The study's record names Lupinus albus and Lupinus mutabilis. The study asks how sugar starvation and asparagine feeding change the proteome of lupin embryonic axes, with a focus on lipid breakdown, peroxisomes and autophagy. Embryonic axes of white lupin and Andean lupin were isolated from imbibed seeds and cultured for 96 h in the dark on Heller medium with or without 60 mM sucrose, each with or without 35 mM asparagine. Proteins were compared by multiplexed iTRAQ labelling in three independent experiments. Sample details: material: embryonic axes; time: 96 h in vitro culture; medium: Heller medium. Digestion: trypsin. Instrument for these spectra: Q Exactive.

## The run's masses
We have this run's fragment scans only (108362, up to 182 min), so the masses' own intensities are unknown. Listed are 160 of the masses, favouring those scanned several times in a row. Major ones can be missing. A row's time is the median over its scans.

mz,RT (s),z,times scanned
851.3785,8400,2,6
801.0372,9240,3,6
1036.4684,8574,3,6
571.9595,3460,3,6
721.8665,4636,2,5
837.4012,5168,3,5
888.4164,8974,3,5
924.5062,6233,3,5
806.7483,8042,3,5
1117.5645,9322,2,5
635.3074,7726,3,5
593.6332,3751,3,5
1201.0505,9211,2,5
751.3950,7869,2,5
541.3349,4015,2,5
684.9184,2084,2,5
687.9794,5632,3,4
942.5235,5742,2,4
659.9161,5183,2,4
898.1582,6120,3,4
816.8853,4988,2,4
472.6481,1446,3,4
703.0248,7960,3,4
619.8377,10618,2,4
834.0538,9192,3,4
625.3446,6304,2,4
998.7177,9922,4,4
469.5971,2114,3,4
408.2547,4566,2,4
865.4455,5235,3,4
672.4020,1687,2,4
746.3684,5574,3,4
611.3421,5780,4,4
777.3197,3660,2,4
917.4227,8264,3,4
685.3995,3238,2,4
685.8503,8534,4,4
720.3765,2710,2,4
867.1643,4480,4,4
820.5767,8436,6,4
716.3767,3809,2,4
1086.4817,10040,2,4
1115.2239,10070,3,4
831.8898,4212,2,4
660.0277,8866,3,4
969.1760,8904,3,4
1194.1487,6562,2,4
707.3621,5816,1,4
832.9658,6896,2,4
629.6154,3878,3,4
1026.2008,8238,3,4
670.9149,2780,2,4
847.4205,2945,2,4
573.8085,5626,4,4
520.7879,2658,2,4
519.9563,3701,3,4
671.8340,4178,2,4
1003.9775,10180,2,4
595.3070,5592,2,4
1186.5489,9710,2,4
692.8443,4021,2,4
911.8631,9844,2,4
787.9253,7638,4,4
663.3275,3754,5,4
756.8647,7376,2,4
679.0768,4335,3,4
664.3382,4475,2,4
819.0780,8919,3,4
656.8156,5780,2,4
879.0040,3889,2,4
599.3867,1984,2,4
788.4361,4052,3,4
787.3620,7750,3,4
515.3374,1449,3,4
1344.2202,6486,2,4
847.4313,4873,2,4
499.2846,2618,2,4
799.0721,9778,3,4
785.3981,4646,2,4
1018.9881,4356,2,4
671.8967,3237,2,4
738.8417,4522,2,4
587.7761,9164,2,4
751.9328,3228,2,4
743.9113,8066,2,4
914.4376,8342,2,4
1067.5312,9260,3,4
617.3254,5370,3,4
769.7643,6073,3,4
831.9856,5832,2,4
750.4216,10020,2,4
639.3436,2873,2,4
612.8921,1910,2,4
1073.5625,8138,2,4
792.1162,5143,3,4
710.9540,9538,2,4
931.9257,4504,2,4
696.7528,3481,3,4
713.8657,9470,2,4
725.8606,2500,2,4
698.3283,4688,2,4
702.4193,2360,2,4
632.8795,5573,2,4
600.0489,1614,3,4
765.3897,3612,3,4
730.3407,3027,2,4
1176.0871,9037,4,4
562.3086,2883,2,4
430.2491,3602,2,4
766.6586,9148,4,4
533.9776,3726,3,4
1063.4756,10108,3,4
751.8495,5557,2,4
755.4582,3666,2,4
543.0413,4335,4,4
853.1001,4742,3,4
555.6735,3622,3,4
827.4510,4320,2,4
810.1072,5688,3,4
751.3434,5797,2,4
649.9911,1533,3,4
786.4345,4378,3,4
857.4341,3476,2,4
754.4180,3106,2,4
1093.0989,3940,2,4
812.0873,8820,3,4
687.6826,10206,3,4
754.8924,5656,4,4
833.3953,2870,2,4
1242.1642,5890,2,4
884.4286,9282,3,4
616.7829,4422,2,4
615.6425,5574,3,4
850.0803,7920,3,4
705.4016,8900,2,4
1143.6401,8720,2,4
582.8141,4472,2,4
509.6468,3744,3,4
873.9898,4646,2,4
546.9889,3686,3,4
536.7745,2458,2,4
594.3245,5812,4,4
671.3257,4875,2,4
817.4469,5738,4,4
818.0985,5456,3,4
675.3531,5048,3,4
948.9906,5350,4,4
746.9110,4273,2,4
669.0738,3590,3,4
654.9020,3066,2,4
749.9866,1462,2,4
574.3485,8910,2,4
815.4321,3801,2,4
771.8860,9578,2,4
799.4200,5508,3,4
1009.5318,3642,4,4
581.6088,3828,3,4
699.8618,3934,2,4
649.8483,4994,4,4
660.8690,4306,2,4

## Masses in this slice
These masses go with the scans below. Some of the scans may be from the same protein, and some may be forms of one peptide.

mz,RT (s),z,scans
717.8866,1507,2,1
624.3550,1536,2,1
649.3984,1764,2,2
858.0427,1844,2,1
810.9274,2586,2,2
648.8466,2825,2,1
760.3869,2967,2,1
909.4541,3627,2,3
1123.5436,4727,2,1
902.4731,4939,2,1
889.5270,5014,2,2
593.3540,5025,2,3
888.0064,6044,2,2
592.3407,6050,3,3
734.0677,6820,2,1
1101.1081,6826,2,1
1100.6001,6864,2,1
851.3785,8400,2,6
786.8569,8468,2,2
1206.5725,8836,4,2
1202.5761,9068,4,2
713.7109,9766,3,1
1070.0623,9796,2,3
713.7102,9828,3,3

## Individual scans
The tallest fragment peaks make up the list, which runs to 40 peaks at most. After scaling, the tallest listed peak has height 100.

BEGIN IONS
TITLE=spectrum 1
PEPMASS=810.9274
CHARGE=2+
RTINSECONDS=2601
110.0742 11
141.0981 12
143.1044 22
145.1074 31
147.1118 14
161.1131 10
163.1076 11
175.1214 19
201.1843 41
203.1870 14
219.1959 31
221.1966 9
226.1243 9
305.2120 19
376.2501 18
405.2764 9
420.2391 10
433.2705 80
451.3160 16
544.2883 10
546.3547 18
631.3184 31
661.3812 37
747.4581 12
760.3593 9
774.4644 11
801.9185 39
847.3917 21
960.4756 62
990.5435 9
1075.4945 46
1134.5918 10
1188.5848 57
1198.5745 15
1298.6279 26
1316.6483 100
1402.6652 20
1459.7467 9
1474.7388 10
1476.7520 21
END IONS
Match: (itraq8)-QIDLSESGPQSR (high, 99%)
Protein: Putative UBX domain-containing protein 2/7 (Lalb_Chr16g0377211, A0A6A4NS64, Lupinus albus)
What each peak is: 175.1214 y1 | 305.2120 whole tag | 405.2764 a1 | 433.2705 b1 | 544.2883 y5 | 546.3547 b2 | 631.3184 y6 | 661.3812 b3 | 760.3593 y7 | 774.4644 b4 | 801.9185 prec-H2O++ | 847.3917 y8 | 960.4756 y9 | 990.5435 b6 | 1075.4945 y10 | 1134.5918 b8 | 1188.5848 y11

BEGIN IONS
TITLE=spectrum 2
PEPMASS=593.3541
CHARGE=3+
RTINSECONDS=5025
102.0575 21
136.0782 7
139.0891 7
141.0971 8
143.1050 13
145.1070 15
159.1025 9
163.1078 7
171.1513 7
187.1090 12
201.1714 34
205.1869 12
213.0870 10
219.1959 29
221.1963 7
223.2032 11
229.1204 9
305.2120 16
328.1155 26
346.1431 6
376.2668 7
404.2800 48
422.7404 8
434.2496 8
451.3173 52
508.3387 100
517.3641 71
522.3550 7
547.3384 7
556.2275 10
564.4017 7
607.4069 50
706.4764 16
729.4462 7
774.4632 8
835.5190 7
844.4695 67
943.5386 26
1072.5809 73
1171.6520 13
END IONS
Match: (itraq8)-VLPDDVEVVGK(itraq8) (high, 99%)
Protein: cysteine dioxygenase (Lalb_Chr02g0159581, A0A6A4R214, Lupinus albus)
What each peak is: 213.0870 int PD | 305.2120 whole tag | 328.1155 int PDD | 404.2800 b1 | 451.3173 y1 | 508.3387 y2 | 517.3641 b2 | 556.2275 int PDDVE | 607.4069 y3 | 706.4764 y4 | 729.4462 b4 | 835.5190 y5 | 844.4695 b5 | 943.5386 b6 | 1072.5809 b7 | 1171.6520 b8

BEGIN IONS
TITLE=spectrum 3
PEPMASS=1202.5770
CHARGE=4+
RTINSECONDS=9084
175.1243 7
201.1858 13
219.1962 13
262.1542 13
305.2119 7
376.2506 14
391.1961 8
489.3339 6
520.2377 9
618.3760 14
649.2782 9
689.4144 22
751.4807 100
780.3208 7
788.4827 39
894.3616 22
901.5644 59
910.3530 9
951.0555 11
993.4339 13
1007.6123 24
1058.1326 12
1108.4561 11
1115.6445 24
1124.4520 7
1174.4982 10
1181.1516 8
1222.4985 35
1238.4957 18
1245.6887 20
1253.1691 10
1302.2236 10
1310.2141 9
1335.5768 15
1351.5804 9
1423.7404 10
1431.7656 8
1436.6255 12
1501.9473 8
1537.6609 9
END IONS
Match: (itraq8)-ALEAVLPAK(itraq8)PSSQLTDM(ox)ELDEC(mmts)EETTLNDVNMEEESR (high, 99%)
Protein: Uncharacterized protein (LLUT_LOCUS30002, A0AAV1Y4M8, Lupinus luteus)
What each peak is: 262.1542 y2 | 305.2119 whole tag | 376.2506 b1 | 391.1961 y3 | 489.3339 b2 | 520.2377 y4 | 618.3760 b3 | 649.2782 y5 | 689.4144 b4 | 751.4807 b9++ | 780.3208 y6 | 788.4827 b5 | 894.3616 y7 | 901.5644 b6 | 951.0555 b13++ | 993.4339 y8 | 1007.6123 b14++ | 1058.1326 b15++ | 1108.4561 y9 | 1115.6445 b16++ | 1222.4985 y10 | 1310.2141 b19++ | 1335.5768 y11 | 1423.7404 b21-NH3++ | 1436.6255 y12 | 1501.9473 b9 | 1537.6609 y13

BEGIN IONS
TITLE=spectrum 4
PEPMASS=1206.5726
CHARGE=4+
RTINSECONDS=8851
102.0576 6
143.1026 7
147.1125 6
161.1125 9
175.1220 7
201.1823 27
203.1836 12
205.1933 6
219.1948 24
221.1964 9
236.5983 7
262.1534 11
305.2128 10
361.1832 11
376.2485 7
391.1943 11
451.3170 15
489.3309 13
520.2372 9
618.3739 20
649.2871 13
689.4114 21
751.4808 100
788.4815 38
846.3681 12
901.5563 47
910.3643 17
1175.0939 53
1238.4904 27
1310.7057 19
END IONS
Relative to scan 3, this peptide measures about 15.98 Da heavier. Shared peaks include scan 3's b4, b5, b6, b9++, y2, y3, y4 and y5. Shifted by that mass: that scan's y7 to 910.3643, y10 to 1238.4904.
Match: (itraq8)-ALEAVLPAK(itraq8)PSSQLTDM(ox)ELDEC(mmts)EETTLNDVNM(ox)EEESR (fairly high, 90%)
Protein: Uncharacterized protein (LLUT_LOCUS30002, A0AAV1Y4M8, Lupinus luteus)
What each peak is: 175.1220 y1 | 262.1534 y2 | 305.2128 whole tag | 376.2485 b1 | 391.1943 y3 | 489.3309 b2 | 520.2372 y4 | 618.3739 b3 | 649.2871 y5 | 689.4114 b4 | 751.4808 b9++ | 788.4815 b5 | 901.5563 b6 | 910.3643 y7 | 1238.4904 y10

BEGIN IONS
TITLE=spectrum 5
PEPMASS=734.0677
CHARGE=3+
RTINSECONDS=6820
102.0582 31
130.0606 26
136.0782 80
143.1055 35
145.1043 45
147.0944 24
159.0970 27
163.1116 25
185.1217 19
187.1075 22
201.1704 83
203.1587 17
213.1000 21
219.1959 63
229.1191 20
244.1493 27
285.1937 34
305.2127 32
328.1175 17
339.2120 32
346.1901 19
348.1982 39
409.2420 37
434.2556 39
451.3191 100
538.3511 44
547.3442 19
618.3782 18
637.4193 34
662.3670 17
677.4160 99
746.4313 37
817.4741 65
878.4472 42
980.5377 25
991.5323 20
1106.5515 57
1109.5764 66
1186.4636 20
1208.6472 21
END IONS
Match: (itraq8)-ELAQAYEVLSDPEK(itraq8) (high, 99%)
Protein: Uncharacterized protein (LLUT_LOCUS30002, A0AAV1Y4M8, Lupinus luteus)
What each peak is: 136.0782 Imm-Y | 229.1191 int EV | 305.2127 whole tag | 339.2120 y3++ | 434.2556 b1 | 451.3191 y1 | 547.3442 b2 | 618.3782 b3 | 677.4160 y3 | 746.4313 b4 | 817.4741 b5 | 980.5377 b6 | 1109.5764 b7 | 1208.6472 b8

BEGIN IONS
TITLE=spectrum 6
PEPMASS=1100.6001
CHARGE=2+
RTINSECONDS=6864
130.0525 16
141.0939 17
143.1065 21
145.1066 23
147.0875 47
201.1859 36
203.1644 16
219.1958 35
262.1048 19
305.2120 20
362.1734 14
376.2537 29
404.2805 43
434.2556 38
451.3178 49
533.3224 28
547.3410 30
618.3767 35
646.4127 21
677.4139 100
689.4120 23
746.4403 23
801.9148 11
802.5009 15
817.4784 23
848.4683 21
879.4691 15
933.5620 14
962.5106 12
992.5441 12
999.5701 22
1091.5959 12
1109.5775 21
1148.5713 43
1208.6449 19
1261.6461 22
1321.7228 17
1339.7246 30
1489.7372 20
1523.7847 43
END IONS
Same neutral mass as scan 5, at another charge. Shared peaks include scan 5's b2, b3, b4, b5, b7, b8, y1 and y3.
Match: (itraq8)-ELAQAYEVLSDPEK(itraq8) (high, 99%)
Protein: Uncharacterized protein (LLUT_LOCUS30002, A0AAV1Y4M8, Lupinus luteus)
What each peak is: 305.2120 whole tag | 434.2556 b1 | 451.3178 y1 | 547.3410 b2 | 618.3767 b3 | 677.4139 y3 | 746.4403 b4 | 817.4784 b5 | 879.4691 y5 | 962.5106 b6-H2O | 992.5441 y6 | 1091.5959 prec-H2O++ | 1109.5775 b7 | 1208.6449 b8 | 1321.7228 b9 | 1523.7847 b11

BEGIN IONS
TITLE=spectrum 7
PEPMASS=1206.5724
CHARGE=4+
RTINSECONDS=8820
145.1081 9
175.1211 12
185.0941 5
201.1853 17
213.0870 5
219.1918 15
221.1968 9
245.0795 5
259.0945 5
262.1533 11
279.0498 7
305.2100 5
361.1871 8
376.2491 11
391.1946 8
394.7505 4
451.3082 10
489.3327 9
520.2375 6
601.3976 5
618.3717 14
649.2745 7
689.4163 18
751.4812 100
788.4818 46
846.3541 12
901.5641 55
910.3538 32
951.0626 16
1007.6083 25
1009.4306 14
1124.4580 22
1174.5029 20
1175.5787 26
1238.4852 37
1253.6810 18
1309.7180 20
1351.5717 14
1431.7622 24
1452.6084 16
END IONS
Same precursor as scan 4. The peaks in common include scan 4's b9++, y1, y2, y3, y4, y5, y7 and y10.
Match: (itraq8)-ALEAVLPAK(itraq8)PSSQLTDM(ox)ELDEC(mmts)EETTLNDVNM(ox)EEESR (high, 99%)
Protein: Uncharacterized protein (LLUT_LOCUS30002, A0AAV1Y4M8, Lupinus luteus)
What each peak is: 175.1211 y1 | 262.1533 y2 | 305.2100 whole tag | 376.2491 b1 | 391.1946 y3 | 489.3327 b2 | 520.2375 y4 | 601.3976 int PAK(itraq8) | 618.3717 b3 | 649.2745 y5 | 689.4163 b4 | 751.4812 b9++ | 788.4818 b5 | 846.3541 y7-CH4SO | 901.5641 b6 | 910.3538 y7 | 951.0626 b13++ | 1007.6083 b14++ | 1009.4306 y8 | 1124.4580 y9 | 1238.4852 y10 | 1253.6810 b18++ | 1351.5717 y11 | 1452.6084 y12

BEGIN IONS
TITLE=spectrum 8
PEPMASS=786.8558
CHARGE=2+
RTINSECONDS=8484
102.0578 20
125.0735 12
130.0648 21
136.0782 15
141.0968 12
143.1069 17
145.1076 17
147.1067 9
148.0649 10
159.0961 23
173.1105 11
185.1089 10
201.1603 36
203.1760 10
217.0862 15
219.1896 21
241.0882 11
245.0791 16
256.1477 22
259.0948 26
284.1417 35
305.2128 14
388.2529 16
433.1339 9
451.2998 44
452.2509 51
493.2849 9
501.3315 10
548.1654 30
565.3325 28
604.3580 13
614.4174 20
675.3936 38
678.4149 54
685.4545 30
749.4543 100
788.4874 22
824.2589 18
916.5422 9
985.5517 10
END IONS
Match: (itraq8)-M(ox)ILAPWC(mmts)DEE (low, 55%)
Protein: proline--tRNA ligase (LLUT_LOCUS12231, A0AAV1WQV4, Lupinus luteus), if the peptide is right
What each peak is: 259.0948 y2-H2O | 305.2128 whole tag | 433.1339 int PWC(mmts) | 452.2509 b1 | 501.3315 b2-CH4SO | 548.1654 int PWC(mmts)D | 565.3325 b2 | 614.4174 b3-CH4SO | 678.4149 b3 | 685.4545 b4-CH4SO | 749.4543 b4 | 824.2589 y6

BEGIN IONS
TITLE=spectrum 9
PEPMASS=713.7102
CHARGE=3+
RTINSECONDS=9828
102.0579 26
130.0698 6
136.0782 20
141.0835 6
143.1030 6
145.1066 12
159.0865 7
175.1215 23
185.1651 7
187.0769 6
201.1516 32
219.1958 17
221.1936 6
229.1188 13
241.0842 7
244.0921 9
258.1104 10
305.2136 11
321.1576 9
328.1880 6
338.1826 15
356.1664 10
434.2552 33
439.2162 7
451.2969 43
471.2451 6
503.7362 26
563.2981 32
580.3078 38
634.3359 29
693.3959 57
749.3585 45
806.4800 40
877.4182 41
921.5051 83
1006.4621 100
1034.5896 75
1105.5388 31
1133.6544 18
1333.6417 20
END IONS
Match: (itraq8)-EEADQEVLDILELYR (high, 99%)
Protein: proline--tRNA ligase (LLUT_LOCUS12231, A0AAV1WQV4, Lupinus luteus)
What each peak is: 136.0782 Imm-Y | 175.1215 y1 | 229.1188 int EV | 244.0921 int DQ | 258.1104 int QE | 305.2136 whole tag | 321.1576 y2-NH3 | 328.1880 int VLD | 338.1826 y2 | 434.2552 b1 | 471.2451 int DILE | 563.2981 b2 | 580.3078 y4 | 634.3359 b3 | 693.3959 y5 | 749.3585 b4 | 806.4800 y6 | 877.4182 b5 | 921.5051 y7 | 1006.4621 b6 | 1034.5896 y8 | 1105.5388 b7 | 1133.6544 y9 | 1333.6417 b9

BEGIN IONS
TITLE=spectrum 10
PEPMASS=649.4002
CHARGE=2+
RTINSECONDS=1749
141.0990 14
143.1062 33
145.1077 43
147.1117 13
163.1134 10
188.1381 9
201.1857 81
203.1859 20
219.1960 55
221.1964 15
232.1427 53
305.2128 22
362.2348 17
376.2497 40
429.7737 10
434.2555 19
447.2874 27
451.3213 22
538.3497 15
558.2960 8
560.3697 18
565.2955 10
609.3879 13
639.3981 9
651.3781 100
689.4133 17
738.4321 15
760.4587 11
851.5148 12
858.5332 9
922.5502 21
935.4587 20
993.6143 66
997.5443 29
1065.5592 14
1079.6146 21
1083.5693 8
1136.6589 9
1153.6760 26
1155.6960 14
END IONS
Match: (itraq8)-AAIEASK(itraq8) (high, 99%)
Protein: Putative UBX domain-containing protein 2/7 (Lalb_Chr16g0377211, A0A6A4NS64, Lupinus albus)
What each peak is: 305.2128 whole tag | 376.2497 b1 | 447.2874 b2 | 451.3213 y1 | 538.3497 y2 | 560.3697 b3 | 609.3879 y3 | 689.4133 b4 | 738.4321 y4 | 760.4587 b5 | 851.5148 y5 | 922.5502 y6

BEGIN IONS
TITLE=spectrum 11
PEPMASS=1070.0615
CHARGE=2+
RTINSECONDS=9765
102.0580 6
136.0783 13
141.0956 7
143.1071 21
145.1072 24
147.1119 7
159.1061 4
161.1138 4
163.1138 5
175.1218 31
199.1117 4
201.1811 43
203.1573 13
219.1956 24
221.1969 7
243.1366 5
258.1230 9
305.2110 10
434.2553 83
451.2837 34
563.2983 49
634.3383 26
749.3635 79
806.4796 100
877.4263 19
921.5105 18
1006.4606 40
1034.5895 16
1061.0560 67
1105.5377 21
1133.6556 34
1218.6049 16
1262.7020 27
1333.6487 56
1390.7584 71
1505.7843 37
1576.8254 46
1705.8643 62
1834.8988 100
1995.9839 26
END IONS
Same neutral mass as scan 9, at another charge. Shared peaks include that scan's b6, b7, b9, y1, y6, y7, y8 and y9.
Match: (itraq8)-EEADQEVLDILELYR (high, 99%)
Protein: proline--tRNA ligase (LLUT_LOCUS12231, A0AAV1WQV4, Lupinus luteus)
What each peak is: 136.0783 Imm-Y | 175.1218 y1 | 243.1366 int LE | 305.2110 whole tag | 434.2553 b1 | 563.2983 b2 | 634.3383 b3 | 749.3635 b4 | 806.4796 y6 | 877.4263 b5 | 921.5105 y7 | 1006.4606 b6 | 1034.5895 y8 | 1061.0560 prec-H2O++ | 1105.5377 b7 | 1133.6556 y9 | 1218.6049 b8 | 1262.7020 y10 | 1333.6487 b9 | 1390.7584 y11 | 1505.7843 y12 | 1576.8254 y13 | 1705.8643 y14

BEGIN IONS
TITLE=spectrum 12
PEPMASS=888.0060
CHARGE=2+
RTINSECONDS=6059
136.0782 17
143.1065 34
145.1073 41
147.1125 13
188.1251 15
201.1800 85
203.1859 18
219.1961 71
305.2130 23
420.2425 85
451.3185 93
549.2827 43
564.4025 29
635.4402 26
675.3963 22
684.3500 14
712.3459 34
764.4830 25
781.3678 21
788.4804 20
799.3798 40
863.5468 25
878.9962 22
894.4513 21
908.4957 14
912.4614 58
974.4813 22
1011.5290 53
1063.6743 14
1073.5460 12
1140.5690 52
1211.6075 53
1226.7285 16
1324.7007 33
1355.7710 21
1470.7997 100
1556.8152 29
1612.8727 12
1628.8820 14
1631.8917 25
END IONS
Match: (itraq8)-DEYSLVEALK(itraq8) (high, 99%)
Protein: ATP citrate synthase (Lalb_Chr15g0089171, A0A6A4PE70, Lupinus albus)
What each peak is: 136.0782 Imm-Y | 305.2130 whole tag | 420.2425 b1 | 451.3185 y1 | 549.2827 b2 | 564.4025 y2 | 635.4402 y3 | 684.3500 a3 | 712.3459 b3 | 764.4830 y4 | 781.3678 b4-H2O | 799.3798 b4 | 863.5468 y5 | 878.9962 prec-H2O++ | 894.4513 b5-H2O | 912.4614 b5 | 1011.5290 b6 | 1063.6743 y7 | 1140.5690 b7 | 1211.6075 b8 | 1226.7285 y8 | 1324.7007 b9 | 1355.7710 y9

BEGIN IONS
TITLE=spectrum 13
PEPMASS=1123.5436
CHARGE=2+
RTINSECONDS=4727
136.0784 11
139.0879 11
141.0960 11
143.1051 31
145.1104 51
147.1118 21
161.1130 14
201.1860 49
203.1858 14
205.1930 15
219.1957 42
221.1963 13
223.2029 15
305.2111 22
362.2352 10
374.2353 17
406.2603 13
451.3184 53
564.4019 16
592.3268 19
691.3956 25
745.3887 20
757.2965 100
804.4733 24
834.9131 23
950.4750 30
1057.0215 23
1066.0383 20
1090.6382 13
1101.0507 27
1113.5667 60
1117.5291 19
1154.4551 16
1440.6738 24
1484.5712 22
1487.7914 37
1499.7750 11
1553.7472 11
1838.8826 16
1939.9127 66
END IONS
Match: (itraq8)-C(mmts)MGDPNADSENPVLK(itraq8) picked at isotope +2 (medium, 75%)
Protein: Vacuolar-sorting receptor 1 (Lalb_Chr21g0308081, A0A6A4NRX6, Lupinus albus), if the peptide is right
What each peak is: 305.2111 whole tag | 451.3184 y1 | 564.4019 y2 | 757.2965 b4 | 1090.6382 y7 | 1154.4551 b8 | 1484.5712 b11 | 1487.7914 y11

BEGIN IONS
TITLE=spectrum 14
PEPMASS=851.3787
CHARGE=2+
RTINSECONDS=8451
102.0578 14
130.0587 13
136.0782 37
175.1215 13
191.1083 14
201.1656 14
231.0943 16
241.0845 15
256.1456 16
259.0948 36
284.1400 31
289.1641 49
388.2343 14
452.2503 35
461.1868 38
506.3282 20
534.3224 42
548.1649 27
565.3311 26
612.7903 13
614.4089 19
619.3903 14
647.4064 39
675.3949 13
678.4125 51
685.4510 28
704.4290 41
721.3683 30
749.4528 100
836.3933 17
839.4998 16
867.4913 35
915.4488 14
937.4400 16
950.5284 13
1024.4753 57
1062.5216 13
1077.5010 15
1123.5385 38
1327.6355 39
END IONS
Match: (itraq8)-M(ox)ILAPWC(mmts)DEEE (low, 45%)
Protein: proline--tRNA ligase (LLUT_LOCUS12231, A0AAV1WQV4, Lupinus luteus), if the peptide is right
What each peak is: 259.0948 y2-H2O | 452.2503 b1 | 548.1649 int PWC(mmts)D | 565.3311 b2 | 678.4125 b3 | 685.4510 b4-CH4SO | 749.4528 b4

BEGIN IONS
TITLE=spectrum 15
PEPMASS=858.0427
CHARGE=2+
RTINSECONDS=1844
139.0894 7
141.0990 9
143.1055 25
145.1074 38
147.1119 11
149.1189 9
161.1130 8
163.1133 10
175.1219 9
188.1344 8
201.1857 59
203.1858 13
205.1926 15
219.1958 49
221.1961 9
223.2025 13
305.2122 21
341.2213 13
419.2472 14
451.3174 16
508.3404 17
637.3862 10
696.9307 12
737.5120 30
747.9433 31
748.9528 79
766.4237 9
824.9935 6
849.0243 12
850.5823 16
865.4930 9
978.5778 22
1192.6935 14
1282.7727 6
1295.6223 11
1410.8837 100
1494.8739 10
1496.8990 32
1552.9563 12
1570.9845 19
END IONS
Match: (itraq8)-K(itraq8)LVEEGK(itraq8) (fairly high, 95%)
Protein: ATP citrate synthase (Lalb_Chr15g0089171, A0A6A4PE70, Lupinus albus)
What each peak is: 305.2122 whole tag | 451.3174 y1 | 508.3404 y2 | 637.3862 y3 | 737.5120 b1 | 766.4237 y4 | 865.4930 y5 | 978.5778 y6

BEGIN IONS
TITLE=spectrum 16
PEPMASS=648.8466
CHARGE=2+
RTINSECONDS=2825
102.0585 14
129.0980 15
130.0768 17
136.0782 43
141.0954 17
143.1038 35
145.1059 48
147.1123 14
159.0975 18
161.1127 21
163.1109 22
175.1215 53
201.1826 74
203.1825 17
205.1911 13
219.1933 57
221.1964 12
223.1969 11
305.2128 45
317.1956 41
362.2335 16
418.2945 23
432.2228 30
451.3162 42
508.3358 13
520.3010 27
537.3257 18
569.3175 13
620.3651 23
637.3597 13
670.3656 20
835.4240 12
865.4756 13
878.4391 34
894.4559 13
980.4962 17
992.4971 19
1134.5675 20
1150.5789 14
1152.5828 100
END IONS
Match: (itraq8)-FGGAIDDAAR (medium, 70%)
Protein: ATP citrate synthase (Lalb_Chr15g0089171, A0A6A4PE70, Lupinus albus), if the peptide is right
What each peak is: 175.1215 y1 | 305.2128 whole tag | 317.1956 y3 | 432.2228 y4 | 637.3597 b4 | 865.4756 b6 | 980.4962 b7

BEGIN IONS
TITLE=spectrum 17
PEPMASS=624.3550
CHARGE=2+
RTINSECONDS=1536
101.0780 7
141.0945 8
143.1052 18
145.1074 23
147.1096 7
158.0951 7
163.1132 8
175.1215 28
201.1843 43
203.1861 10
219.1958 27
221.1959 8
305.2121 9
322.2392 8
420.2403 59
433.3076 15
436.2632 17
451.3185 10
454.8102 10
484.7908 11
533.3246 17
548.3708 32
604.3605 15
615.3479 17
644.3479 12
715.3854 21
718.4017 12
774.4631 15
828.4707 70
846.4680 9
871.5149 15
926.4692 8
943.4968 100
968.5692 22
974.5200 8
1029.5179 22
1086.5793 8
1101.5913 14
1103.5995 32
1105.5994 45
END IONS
Match: (itraq8)-DLANQQVR (high, 99%)
Protein: proline--tRNA ligase (LLUT_LOCUS12231, A0AAV1WQV4, Lupinus luteus)
What each peak is: 158.0951 y1-NH3 | 175.1215 y1 | 305.2121 whole tag | 420.2403 b1 | 533.3246 b2 | 604.3605 b3 | 615.3479 prec-H2O++ | 644.3479 y5 | 715.3854 y6 | 718.4017 b4 | 828.4707 y7 | 846.4680 b5 | 974.5200 b6

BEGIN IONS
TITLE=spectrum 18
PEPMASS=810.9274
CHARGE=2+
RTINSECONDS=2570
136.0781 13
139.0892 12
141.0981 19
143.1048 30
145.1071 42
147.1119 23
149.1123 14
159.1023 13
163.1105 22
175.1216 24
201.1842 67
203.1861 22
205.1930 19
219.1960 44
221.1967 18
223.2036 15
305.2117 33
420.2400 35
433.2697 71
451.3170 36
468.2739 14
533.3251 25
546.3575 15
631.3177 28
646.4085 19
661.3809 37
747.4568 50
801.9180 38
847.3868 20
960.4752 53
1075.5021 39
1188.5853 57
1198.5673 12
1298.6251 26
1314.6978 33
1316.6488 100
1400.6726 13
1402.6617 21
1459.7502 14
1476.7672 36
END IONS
The same precursor as scan 1. Recurring here: that scan's b2, b3, y1, y6, y8, y9, y10 and y11.
Match: (itraq8)-QIDLSESGPQSR (high, 99%)
Protein: Putative UBX domain-containing protein 2/7 (Lalb_Chr16g0377211, A0A6A4NS64, Lupinus albus)
What each peak is: 175.1216 y1 | 305.2117 whole tag | 433.2697 b1 | 546.3575 b2 | 631.3177 y6 | 661.3809 b3 | 801.9180 prec-H2O++ | 847.3868 y8 | 960.4752 y9 | 1075.5021 y10 | 1188.5853 y11

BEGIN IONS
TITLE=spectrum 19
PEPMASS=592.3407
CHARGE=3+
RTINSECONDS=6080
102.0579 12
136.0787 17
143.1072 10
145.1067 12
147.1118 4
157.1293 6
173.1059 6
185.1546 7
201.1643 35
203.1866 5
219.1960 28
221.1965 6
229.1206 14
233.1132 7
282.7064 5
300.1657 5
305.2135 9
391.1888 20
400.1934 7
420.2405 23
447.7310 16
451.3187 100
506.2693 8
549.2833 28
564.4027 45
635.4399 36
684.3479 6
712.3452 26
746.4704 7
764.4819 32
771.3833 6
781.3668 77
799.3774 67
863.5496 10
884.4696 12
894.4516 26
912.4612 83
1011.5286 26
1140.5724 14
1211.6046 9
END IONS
The same neutral mass as scan 12, at another charge and at about the same time. Shared peaks include that scan's b6, b7, b8, y1, y2, y3, y4 and y5.
Match: (itraq8)-DEYSLVEALK(itraq8) (high, 99%)
Protein: ATP citrate synthase (Lalb_Chr15g0089171, A0A6A4PE70, Lupinus albus)
What each peak is: 229.1206 int VE | 282.7064 y2++ | 305.2135 whole tag | 420.2405 b1 | 451.3187 y1 | 549.2833 b2 | 564.4027 y2 | 635.4399 y3 | 684.3479 a3 | 712.3452 b3 | 746.4704 y4-H2O | 764.4819 y4 | 771.3833 a4 | 781.3668 b4-H2O | 799.3774 b4 | 863.5496 y5 | 884.4696 a5 | 894.4516 b5-H2O | 912.4612 b5 | 1011.5286 b6 | 1140.5724 b7 | 1211.6046 b8

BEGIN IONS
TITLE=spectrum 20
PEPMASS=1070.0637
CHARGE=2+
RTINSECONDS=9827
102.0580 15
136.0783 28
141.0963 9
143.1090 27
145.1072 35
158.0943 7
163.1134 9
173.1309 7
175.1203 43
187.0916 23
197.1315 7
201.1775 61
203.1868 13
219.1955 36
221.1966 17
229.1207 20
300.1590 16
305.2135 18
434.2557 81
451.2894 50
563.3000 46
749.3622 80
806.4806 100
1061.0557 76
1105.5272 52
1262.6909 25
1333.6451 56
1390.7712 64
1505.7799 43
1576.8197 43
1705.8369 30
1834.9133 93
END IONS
The same neutral mass as scan 9, at another charge and at about the same time. Shared peaks include scan 9's b1, b2, b4, b7, b9, y1 and y6.
Match: (itraq8)-EEADQEVLDILELYR (high, 99%)
Protein: proline--tRNA ligase (LLUT_LOCUS12231, A0AAV1WQV4, Lupinus luteus)
What each peak is: 136.0783 Imm-Y | 158.0943 y1-NH3 | 175.1203 y1 | 229.1207 int EV | 305.2135 whole tag | 434.2557 b1 | 563.3000 b2 | 749.3622 b4 | 806.4806 y6 | 1061.0557 prec-H2O++ | 1105.5272 b7 | 1262.6909 y10 | 1333.6451 b9 | 1390.7712 y11 | 1505.7799 y12 | 1576.8197 y13 | 1705.8369 y14

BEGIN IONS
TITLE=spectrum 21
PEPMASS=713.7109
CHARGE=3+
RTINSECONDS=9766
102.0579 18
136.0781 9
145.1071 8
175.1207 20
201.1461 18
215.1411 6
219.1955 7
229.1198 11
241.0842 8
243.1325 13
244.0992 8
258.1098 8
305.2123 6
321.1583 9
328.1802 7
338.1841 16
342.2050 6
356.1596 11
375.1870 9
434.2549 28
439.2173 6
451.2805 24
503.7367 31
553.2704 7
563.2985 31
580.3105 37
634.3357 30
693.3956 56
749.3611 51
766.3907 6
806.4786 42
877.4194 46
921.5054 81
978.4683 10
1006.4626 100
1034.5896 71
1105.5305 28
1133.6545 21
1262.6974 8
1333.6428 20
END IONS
Same neutral mass as scan 20, in a different charge state. Shared peaks include scan 20's b1, b2, b4, b7, b9, y1, y6 and y10.
Match: (itraq8)-EEADQEVLDILELYR (high, 99%)
Protein: proline--tRNA ligase (LLUT_LOCUS12231, A0AAV1WQV4, Lupinus luteus)
What each peak is: 136.0781 Imm-Y | 175.1207 y1 | 215.1411 int LE-CO | 229.1198 int EV | 243.1325 int LE | 258.1098 int QE | 305.2123 whole tag | 321.1583 y2-NH3 | 338.1841 y2 | 342.2050 int EVL | 434.2549 b1 | 563.2985 b2 | 580.3105 y4 | 634.3357 b3 | 693.3956 y5 | 749.3611 b4 | 806.4786 y6 | 877.4194 b5 | 921.5054 y7 | 978.4683 a6 | 1006.4626 b6 | 1034.5896 y8 | 1105.5305 b7 | 1133.6545 y9 | 1262.6974 y10 | 1333.6428 b9

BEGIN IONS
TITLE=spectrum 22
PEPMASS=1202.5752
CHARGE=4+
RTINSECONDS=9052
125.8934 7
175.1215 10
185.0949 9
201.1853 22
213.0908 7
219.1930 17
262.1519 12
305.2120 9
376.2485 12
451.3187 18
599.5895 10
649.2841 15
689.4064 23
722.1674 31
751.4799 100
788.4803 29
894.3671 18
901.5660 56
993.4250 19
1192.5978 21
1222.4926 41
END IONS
Same precursor as scan 3. The peaks in common include that scan's b5, b6, b9++, y2, y5, y7, y8 and y10.
Match: (itraq8)-ALEAVLPAK(itraq8)PSSQLTDM(ox)ELDEC(mmts)EETTLNDVNMEEESR (fairly high, 90%)
Protein: Uncharacterized protein (LLUT_LOCUS30002, A0AAV1Y4M8, Lupinus luteus)
What each peak is: 175.1215 y1 | 262.1519 y2 | 305.2120 whole tag | 376.2485 b1 | 649.2841 y5 | 689.4064 b4 | 751.4799 b9++ | 788.4803 b5 | 894.3671 y7 | 901.5660 b6 | 993.4250 y8 | 1222.4926 y10

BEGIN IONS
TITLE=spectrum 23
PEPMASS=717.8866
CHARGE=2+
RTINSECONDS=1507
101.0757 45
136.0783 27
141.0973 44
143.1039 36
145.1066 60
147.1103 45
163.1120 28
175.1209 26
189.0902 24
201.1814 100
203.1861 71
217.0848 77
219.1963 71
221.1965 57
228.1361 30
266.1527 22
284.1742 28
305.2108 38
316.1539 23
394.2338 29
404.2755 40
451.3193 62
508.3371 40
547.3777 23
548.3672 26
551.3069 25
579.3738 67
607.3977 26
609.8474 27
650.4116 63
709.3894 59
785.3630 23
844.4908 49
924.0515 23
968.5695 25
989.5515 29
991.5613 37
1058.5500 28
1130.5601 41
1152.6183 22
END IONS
Match: SEVQFGHAGAK(itraq8) (high, 99%)
Protein: ATP citrate synthase (Lalb_Chr15g0089171, A0A6A4PE70, Lupinus albus)
What each peak is: 189.0902 a2 | 217.0848 b2 | 305.2108 whole tag | 316.1539 b3 | 394.2338 y5++ | 451.3193 y1 | 579.3738 y3 | 609.8474 y9++ | 650.4116 y4 | 785.3630 b7 | 844.4908 y6 | 991.5613 y7

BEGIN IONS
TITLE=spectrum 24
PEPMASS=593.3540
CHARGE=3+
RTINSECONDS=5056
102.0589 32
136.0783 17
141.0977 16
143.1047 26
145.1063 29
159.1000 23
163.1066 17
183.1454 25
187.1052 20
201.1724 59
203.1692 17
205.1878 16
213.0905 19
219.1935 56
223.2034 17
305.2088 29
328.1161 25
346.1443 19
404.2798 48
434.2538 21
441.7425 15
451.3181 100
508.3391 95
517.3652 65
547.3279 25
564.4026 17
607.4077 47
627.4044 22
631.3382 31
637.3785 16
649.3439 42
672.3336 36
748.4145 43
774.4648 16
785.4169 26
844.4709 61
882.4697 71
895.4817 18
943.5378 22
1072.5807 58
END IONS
The same precursor as scan 2. The peaks in common include scan 2's b1, b2, b5, b6, b7, y1, y2 and y3.
Match: (itraq8)-VLPDDVEVVGK(itraq8) (high, 99%)
Protein: cysteine dioxygenase (Lalb_Chr02g0159581, A0A6A4R214, Lupinus albus)
What each peak is: 328.1161 int PDD | 404.2798 b1 | 451.3181 y1 | 508.3391 y2 | 517.3652 b2 | 607.4077 y3 | 844.4709 b5 | 943.5378 b6 | 1072.5807 b7
Apparently also in the isolation window: (itraq8)-GGETVFPLAEEAPR, charge 3, m/z 592.99; its peaks: 649.3439 b4 | 672.3336 y6 | 748.4145 b5 | 785.4169 y7 | 882.4697 y8 | 895.4817 b6

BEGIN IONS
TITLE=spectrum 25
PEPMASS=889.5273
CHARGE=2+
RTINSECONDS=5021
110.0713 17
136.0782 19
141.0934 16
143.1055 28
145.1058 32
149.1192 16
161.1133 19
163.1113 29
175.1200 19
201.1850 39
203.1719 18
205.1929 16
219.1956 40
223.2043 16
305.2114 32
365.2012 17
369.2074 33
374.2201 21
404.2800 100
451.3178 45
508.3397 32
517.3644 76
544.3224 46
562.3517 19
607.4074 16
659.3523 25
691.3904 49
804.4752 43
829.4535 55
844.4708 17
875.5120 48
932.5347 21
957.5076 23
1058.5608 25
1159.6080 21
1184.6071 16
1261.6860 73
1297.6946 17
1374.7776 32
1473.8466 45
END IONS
The same neutral mass as scan 24, at another charge. Recurring here: scan 24's b1, b2, b5, y1, y2 and y3.
Match: (itraq8)-VLPDDVEVVGK(itraq8) (high, 99%)
Protein: cysteine dioxygenase (Lalb_Chr02g0159581, A0A6A4R214, Lupinus albus)
What each peak is: 305.2114 whole tag | 404.2800 b1 | 451.3178 y1 | 508.3397 y2 | 517.3644 b2 | 607.4074 y3 | 844.4708 b5 | 1261.6860 y9 | 1374.7776 y10

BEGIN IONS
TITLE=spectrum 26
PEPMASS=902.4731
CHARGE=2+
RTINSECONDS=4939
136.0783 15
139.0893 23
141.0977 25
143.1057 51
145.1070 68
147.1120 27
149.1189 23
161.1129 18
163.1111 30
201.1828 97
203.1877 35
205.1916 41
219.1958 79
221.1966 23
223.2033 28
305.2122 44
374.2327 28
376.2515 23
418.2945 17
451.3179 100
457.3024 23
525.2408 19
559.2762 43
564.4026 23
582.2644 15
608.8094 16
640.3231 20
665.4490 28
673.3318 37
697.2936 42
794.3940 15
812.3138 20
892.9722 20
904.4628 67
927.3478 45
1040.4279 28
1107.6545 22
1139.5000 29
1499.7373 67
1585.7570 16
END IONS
Match: (itraq8)-C(mmts)AGN(deam)DDIVTIK(itraq8) (high, 98%)
Protein: DNA sliding clamp PCNA (Lalb_Chr15g0082601, A0A6A5PAQ0, Lupinus albus)
What each peak is: 305.2122 whole tag | 451.3179 y1 | 525.2408 b2 | 564.4026 y2 | 582.2644 b3 | 665.4490 y3 | 697.2936 b4 | 812.3138 b5 | 927.3478 b6 | 1040.4279 b7 | 1107.6545 y7 | 1139.5000 b8

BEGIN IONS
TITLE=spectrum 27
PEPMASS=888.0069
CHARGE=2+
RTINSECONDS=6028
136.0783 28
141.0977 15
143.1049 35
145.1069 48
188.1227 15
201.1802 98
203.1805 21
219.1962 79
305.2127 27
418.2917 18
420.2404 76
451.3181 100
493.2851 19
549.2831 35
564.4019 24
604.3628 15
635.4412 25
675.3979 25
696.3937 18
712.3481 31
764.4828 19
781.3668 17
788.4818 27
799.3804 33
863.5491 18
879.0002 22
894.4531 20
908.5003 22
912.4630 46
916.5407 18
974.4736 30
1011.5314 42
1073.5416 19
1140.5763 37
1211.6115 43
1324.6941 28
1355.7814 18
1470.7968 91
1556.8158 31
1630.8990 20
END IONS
The same neutral mass as scan 19, in a different charge state. The peaks in common include scan 19's b6, b7, b8, y1, y2, y3, y4 and y5.
Match: (itraq8)-DEYSLVEALK(itraq8) (high, 99%)
Protein: ATP citrate synthase (Lalb_Chr15g0089171, A0A6A4PE70, Lupinus albus)
What each peak is: 136.0783 Imm-Y | 305.2127 whole tag | 420.2404 b1 | 451.3181 y1 | 549.2831 b2 | 564.4019 y2 | 635.4412 y3 | 712.3481 b3 | 764.4828 y4 | 781.3668 b4-H2O | 799.3804 b4 | 863.5491 y5 | 879.0002 prec-H2O++ | 894.4531 b5-H2O | 912.4630 b5 | 1011.5314 b6 | 1140.5763 b7 | 1211.6115 b8 | 1324.6941 b9 | 1355.7814 y9

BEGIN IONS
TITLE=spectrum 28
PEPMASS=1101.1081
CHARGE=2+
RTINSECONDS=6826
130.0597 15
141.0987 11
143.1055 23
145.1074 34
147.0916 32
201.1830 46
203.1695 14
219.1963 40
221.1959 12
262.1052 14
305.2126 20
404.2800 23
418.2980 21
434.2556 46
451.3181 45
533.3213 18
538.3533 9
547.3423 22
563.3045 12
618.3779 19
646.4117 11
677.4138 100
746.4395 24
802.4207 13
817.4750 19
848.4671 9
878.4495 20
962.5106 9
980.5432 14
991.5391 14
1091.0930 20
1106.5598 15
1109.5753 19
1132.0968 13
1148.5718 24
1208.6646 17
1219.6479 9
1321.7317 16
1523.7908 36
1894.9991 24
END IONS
Match: (itraq8)-ELAQAYEVLSDPEK(itraq8) picked at isotope +1 (high, 99%)
Protein: Uncharacterized protein (LLUT_LOCUS30002, A0AAV1Y4M8, Lupinus luteus)
What each peak is: 305.2126 whole tag | 434.2556 b1 | 451.3181 y1 | 547.3423 b2 | 618.3779 b3 | 677.4138 y3 | 746.4395 b4 | 817.4750 b5 | 980.5432 b6 | 1109.5753 b7 | 1321.7317 b9 | 1523.7908 b11

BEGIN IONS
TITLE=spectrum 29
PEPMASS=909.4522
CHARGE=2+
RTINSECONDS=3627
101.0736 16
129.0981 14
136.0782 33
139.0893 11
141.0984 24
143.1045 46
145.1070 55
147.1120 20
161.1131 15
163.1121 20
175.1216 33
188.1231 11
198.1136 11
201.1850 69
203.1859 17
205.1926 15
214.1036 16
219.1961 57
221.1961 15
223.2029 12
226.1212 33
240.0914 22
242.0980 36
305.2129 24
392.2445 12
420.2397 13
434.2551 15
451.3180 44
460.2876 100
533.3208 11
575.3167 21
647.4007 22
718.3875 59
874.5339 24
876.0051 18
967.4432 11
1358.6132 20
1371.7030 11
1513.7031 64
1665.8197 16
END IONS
Match: unidentified

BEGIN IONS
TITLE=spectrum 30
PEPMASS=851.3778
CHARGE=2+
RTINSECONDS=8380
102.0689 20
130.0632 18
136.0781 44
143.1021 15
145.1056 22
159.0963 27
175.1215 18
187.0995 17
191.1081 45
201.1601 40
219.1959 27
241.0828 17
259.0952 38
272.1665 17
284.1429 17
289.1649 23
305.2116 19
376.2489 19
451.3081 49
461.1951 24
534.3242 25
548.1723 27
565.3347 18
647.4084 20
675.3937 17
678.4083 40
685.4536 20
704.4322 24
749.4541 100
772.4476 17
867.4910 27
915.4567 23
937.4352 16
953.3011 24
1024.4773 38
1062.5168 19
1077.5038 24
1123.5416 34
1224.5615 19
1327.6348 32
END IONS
Match: (itraq8)-M(ox)ILAPWC(mmts)DEEE (low, 45%)
Protein: proline--tRNA ligase (LLUT_LOCUS12231, A0AAV1WQV4, Lupinus luteus), if the peptide is right
What each peak is: 259.0952 y2-H2O | 305.2116 whole tag | 565.3347 b2 | 678.4083 b3 | 685.4536 b4-CH4SO | 749.4541 b4 | 953.3011 y7

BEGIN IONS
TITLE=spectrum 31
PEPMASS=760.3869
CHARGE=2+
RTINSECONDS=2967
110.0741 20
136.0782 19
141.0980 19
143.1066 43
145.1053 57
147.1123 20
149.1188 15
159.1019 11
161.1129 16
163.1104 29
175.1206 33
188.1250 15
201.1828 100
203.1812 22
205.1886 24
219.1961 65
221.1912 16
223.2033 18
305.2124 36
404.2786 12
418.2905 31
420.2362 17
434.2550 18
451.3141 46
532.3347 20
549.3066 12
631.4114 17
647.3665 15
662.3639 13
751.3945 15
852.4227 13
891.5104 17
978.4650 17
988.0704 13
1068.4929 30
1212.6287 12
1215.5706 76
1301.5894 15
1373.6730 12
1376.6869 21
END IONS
Match: (itraq8)-FSEANETYVR (low, 60%)
Protein: Diphthine--ammonia ligase (Lalb_Chr22g0358841, A0A6A4NDA9, Lupinus albus), if the peptide is right
What each peak is: 136.0782 Imm-Y | 175.1206 y1 | 305.2124 whole tag | 751.3945 prec-H2O++ | 852.4227 y7 | 1068.4929 y9

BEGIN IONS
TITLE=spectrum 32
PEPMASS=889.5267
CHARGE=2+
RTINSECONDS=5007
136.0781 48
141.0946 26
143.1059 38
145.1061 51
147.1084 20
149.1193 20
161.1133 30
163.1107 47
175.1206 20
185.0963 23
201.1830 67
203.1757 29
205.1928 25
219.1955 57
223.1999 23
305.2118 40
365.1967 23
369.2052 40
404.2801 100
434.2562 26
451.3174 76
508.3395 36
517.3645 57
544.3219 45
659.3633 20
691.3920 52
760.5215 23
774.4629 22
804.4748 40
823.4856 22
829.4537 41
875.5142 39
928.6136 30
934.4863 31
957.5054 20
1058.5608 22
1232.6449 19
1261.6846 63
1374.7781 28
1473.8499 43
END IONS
Same precursor as scan 25 and at about the same time. The peaks in common include scan 25's b1, b2, y1, y2, y9 and y10.
Match: (itraq8)-VLPDDVEVVGK(itraq8) (medium, 70%); alternatively (itraq8)-VLQEERGPNK(itraq8) (very low, 5%)
Protein: cysteine dioxygenase (Lalb_Chr02g0159581, A0A6A4R214, Lupinus albus), if the peptide is right
What each peak is (top candidate): 305.2118 whole tag | 404.2801 b1 | 451.3174 y1 | 508.3395 y2 | 517.3645 b2 | 1261.6846 y9 | 1374.7781 y10

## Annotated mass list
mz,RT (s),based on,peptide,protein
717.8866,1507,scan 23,SEVQFGHAGAK(itraq8),ATP citrate synthase (A0A6A4PE70)
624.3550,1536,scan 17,(itraq8)-DLANQQVR,proline--tRNA ligase (A0AAV1WQV4)
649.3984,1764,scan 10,(itraq8)-AAIEASK(itraq8),Putative UBX domain-containing protein 2/7 (A0A6A4NS64)
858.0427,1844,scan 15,(itraq8)-K(itraq8)LVEEGK(itraq8),ATP citrate synthase (A0A6A4PE70)
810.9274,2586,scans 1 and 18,(itraq8)-QIDLSESGPQSR,Putative UBX domain-containing protein 2/7 (A0A6A4NS64)
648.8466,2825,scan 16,(itraq8)-FGGAIDDAAR (uncertain),"ATP citrate synthase (A0A6A4PE70), if the peptide is right"
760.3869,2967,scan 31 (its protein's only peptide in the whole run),(itraq8)-FSEANETYVR (uncertain),"Diphthine--ammonia ligase (A0A6A4NDA9), if the peptide is right (rests on one peptide)"
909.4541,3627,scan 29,unknown,-
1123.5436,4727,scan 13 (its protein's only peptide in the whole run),(itraq8)-C(mmts)MGDPNADSENPVLK(itraq8) picked at isotope +2 (uncertain),"Vacuolar-sorting receptor 1 (A0A6A4NRX6), if the peptide is right (rests on one peptide)"
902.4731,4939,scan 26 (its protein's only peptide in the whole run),(itraq8)-C(mmts)AGN(deam)DDIVTIK(itraq8),DNA sliding clamp PCNA (A0A6A5PAQ0) (rests on one peptide)
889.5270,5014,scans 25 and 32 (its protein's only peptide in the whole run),(itraq8)-VLPDDVEVVGK(itraq8),cysteine dioxygenase (A0A6A4R214) (rests on one peptide)
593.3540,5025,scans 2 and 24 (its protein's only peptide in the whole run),(itraq8)-VLPDDVEVVGK(itraq8),cysteine dioxygenase (A0A6A4R214) (rests on one peptide)
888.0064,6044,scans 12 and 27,(itraq8)-DEYSLVEALK(itraq8),ATP citrate synthase (A0A6A4PE70)
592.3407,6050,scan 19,(itraq8)-DEYSLVEALK(itraq8),ATP citrate synthase (A0A6A4PE70)
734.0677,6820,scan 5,(itraq8)-ELAQAYEVLSDPEK(itraq8),Uncharacterized protein (A0AAV1Y4M8)
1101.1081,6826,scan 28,(itraq8)-ELAQAYEVLSDPEK(itraq8) picked at isotope +1,Uncharacterized protein (A0AAV1Y4M8)
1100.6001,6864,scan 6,(itraq8)-ELAQAYEVLSDPEK(itraq8),Uncharacterized protein (A0AAV1Y4M8)
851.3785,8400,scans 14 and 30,(itraq8)-M(ox)ILAPWC(mmts)DEEE (only a guess),"proline--tRNA ligase (A0AAV1WQV4), if the peptide is right"
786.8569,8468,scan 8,(itraq8)-M(ox)ILAPWC(mmts)DEE (uncertain),"proline--tRNA ligase (A0AAV1WQV4), if the peptide is right"
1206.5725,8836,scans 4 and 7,(itraq8)-ALEAVLPAK(itraq8)PSSQLTDM(ox)ELDEC(mmts)EETTLNDVNM(ox)EEESR,Uncharacterized protein (A0AAV1Y4M8)
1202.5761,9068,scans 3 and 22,(itraq8)-ALEAVLPAK(itraq8)PSSQLTDM(ox)ELDEC(mmts)EETTLNDVNMEEESR,Uncharacterized protein (A0AAV1Y4M8)
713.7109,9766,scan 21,(itraq8)-EEADQEVLDILELYR,proline--tRNA ligase (A0AAV1WQV4)
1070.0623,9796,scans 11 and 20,(itraq8)-EEADQEVLDILELYR,proline--tRNA ligase (A0AAV1WQV4)
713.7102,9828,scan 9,(itraq8)-EEADQEVLDILELYR,proline--tRNA ligase (A0AAV1WQV4)

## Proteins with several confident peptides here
- Scans 1, 10 and 18: 2 peptides of Putative UBX domain-containing protein 2/7 (Lalb_Chr16g0377211, A0A6A4NS64, Lupinus albus). These scans cover residues 218-224 and 239-250 of its 587 residues.
- Scans 3, 4, 5, 6, 7, 22 and 28: 2 peptides of Uncharacterized protein (LLUT_LOCUS30002, A0AAV1Y4M8, Lupinus luteus). These scans cover residues 53-66 and 354-390 of its 419 residues.
- Scans 9, 11, 17, 20 and 21: 2 peptides of proline--tRNA ligase (LLUT_LOCUS12231, A0AAV1WQV4, Lupinus luteus). These scans cover residues 199-213 and 386-393 of its 516 residues. Scans 8, 14 and 30 may belong here too.
- Scans 12, 15, 19, 23 and 27: 3 peptides of ATP citrate synthase (Lalb_Chr15g0089171, A0A6A4PE70, Lupinus albus). These scans cover residues 236-245, 267-277 and 316-322 of its 608 residues. Scan 16 may belong here too.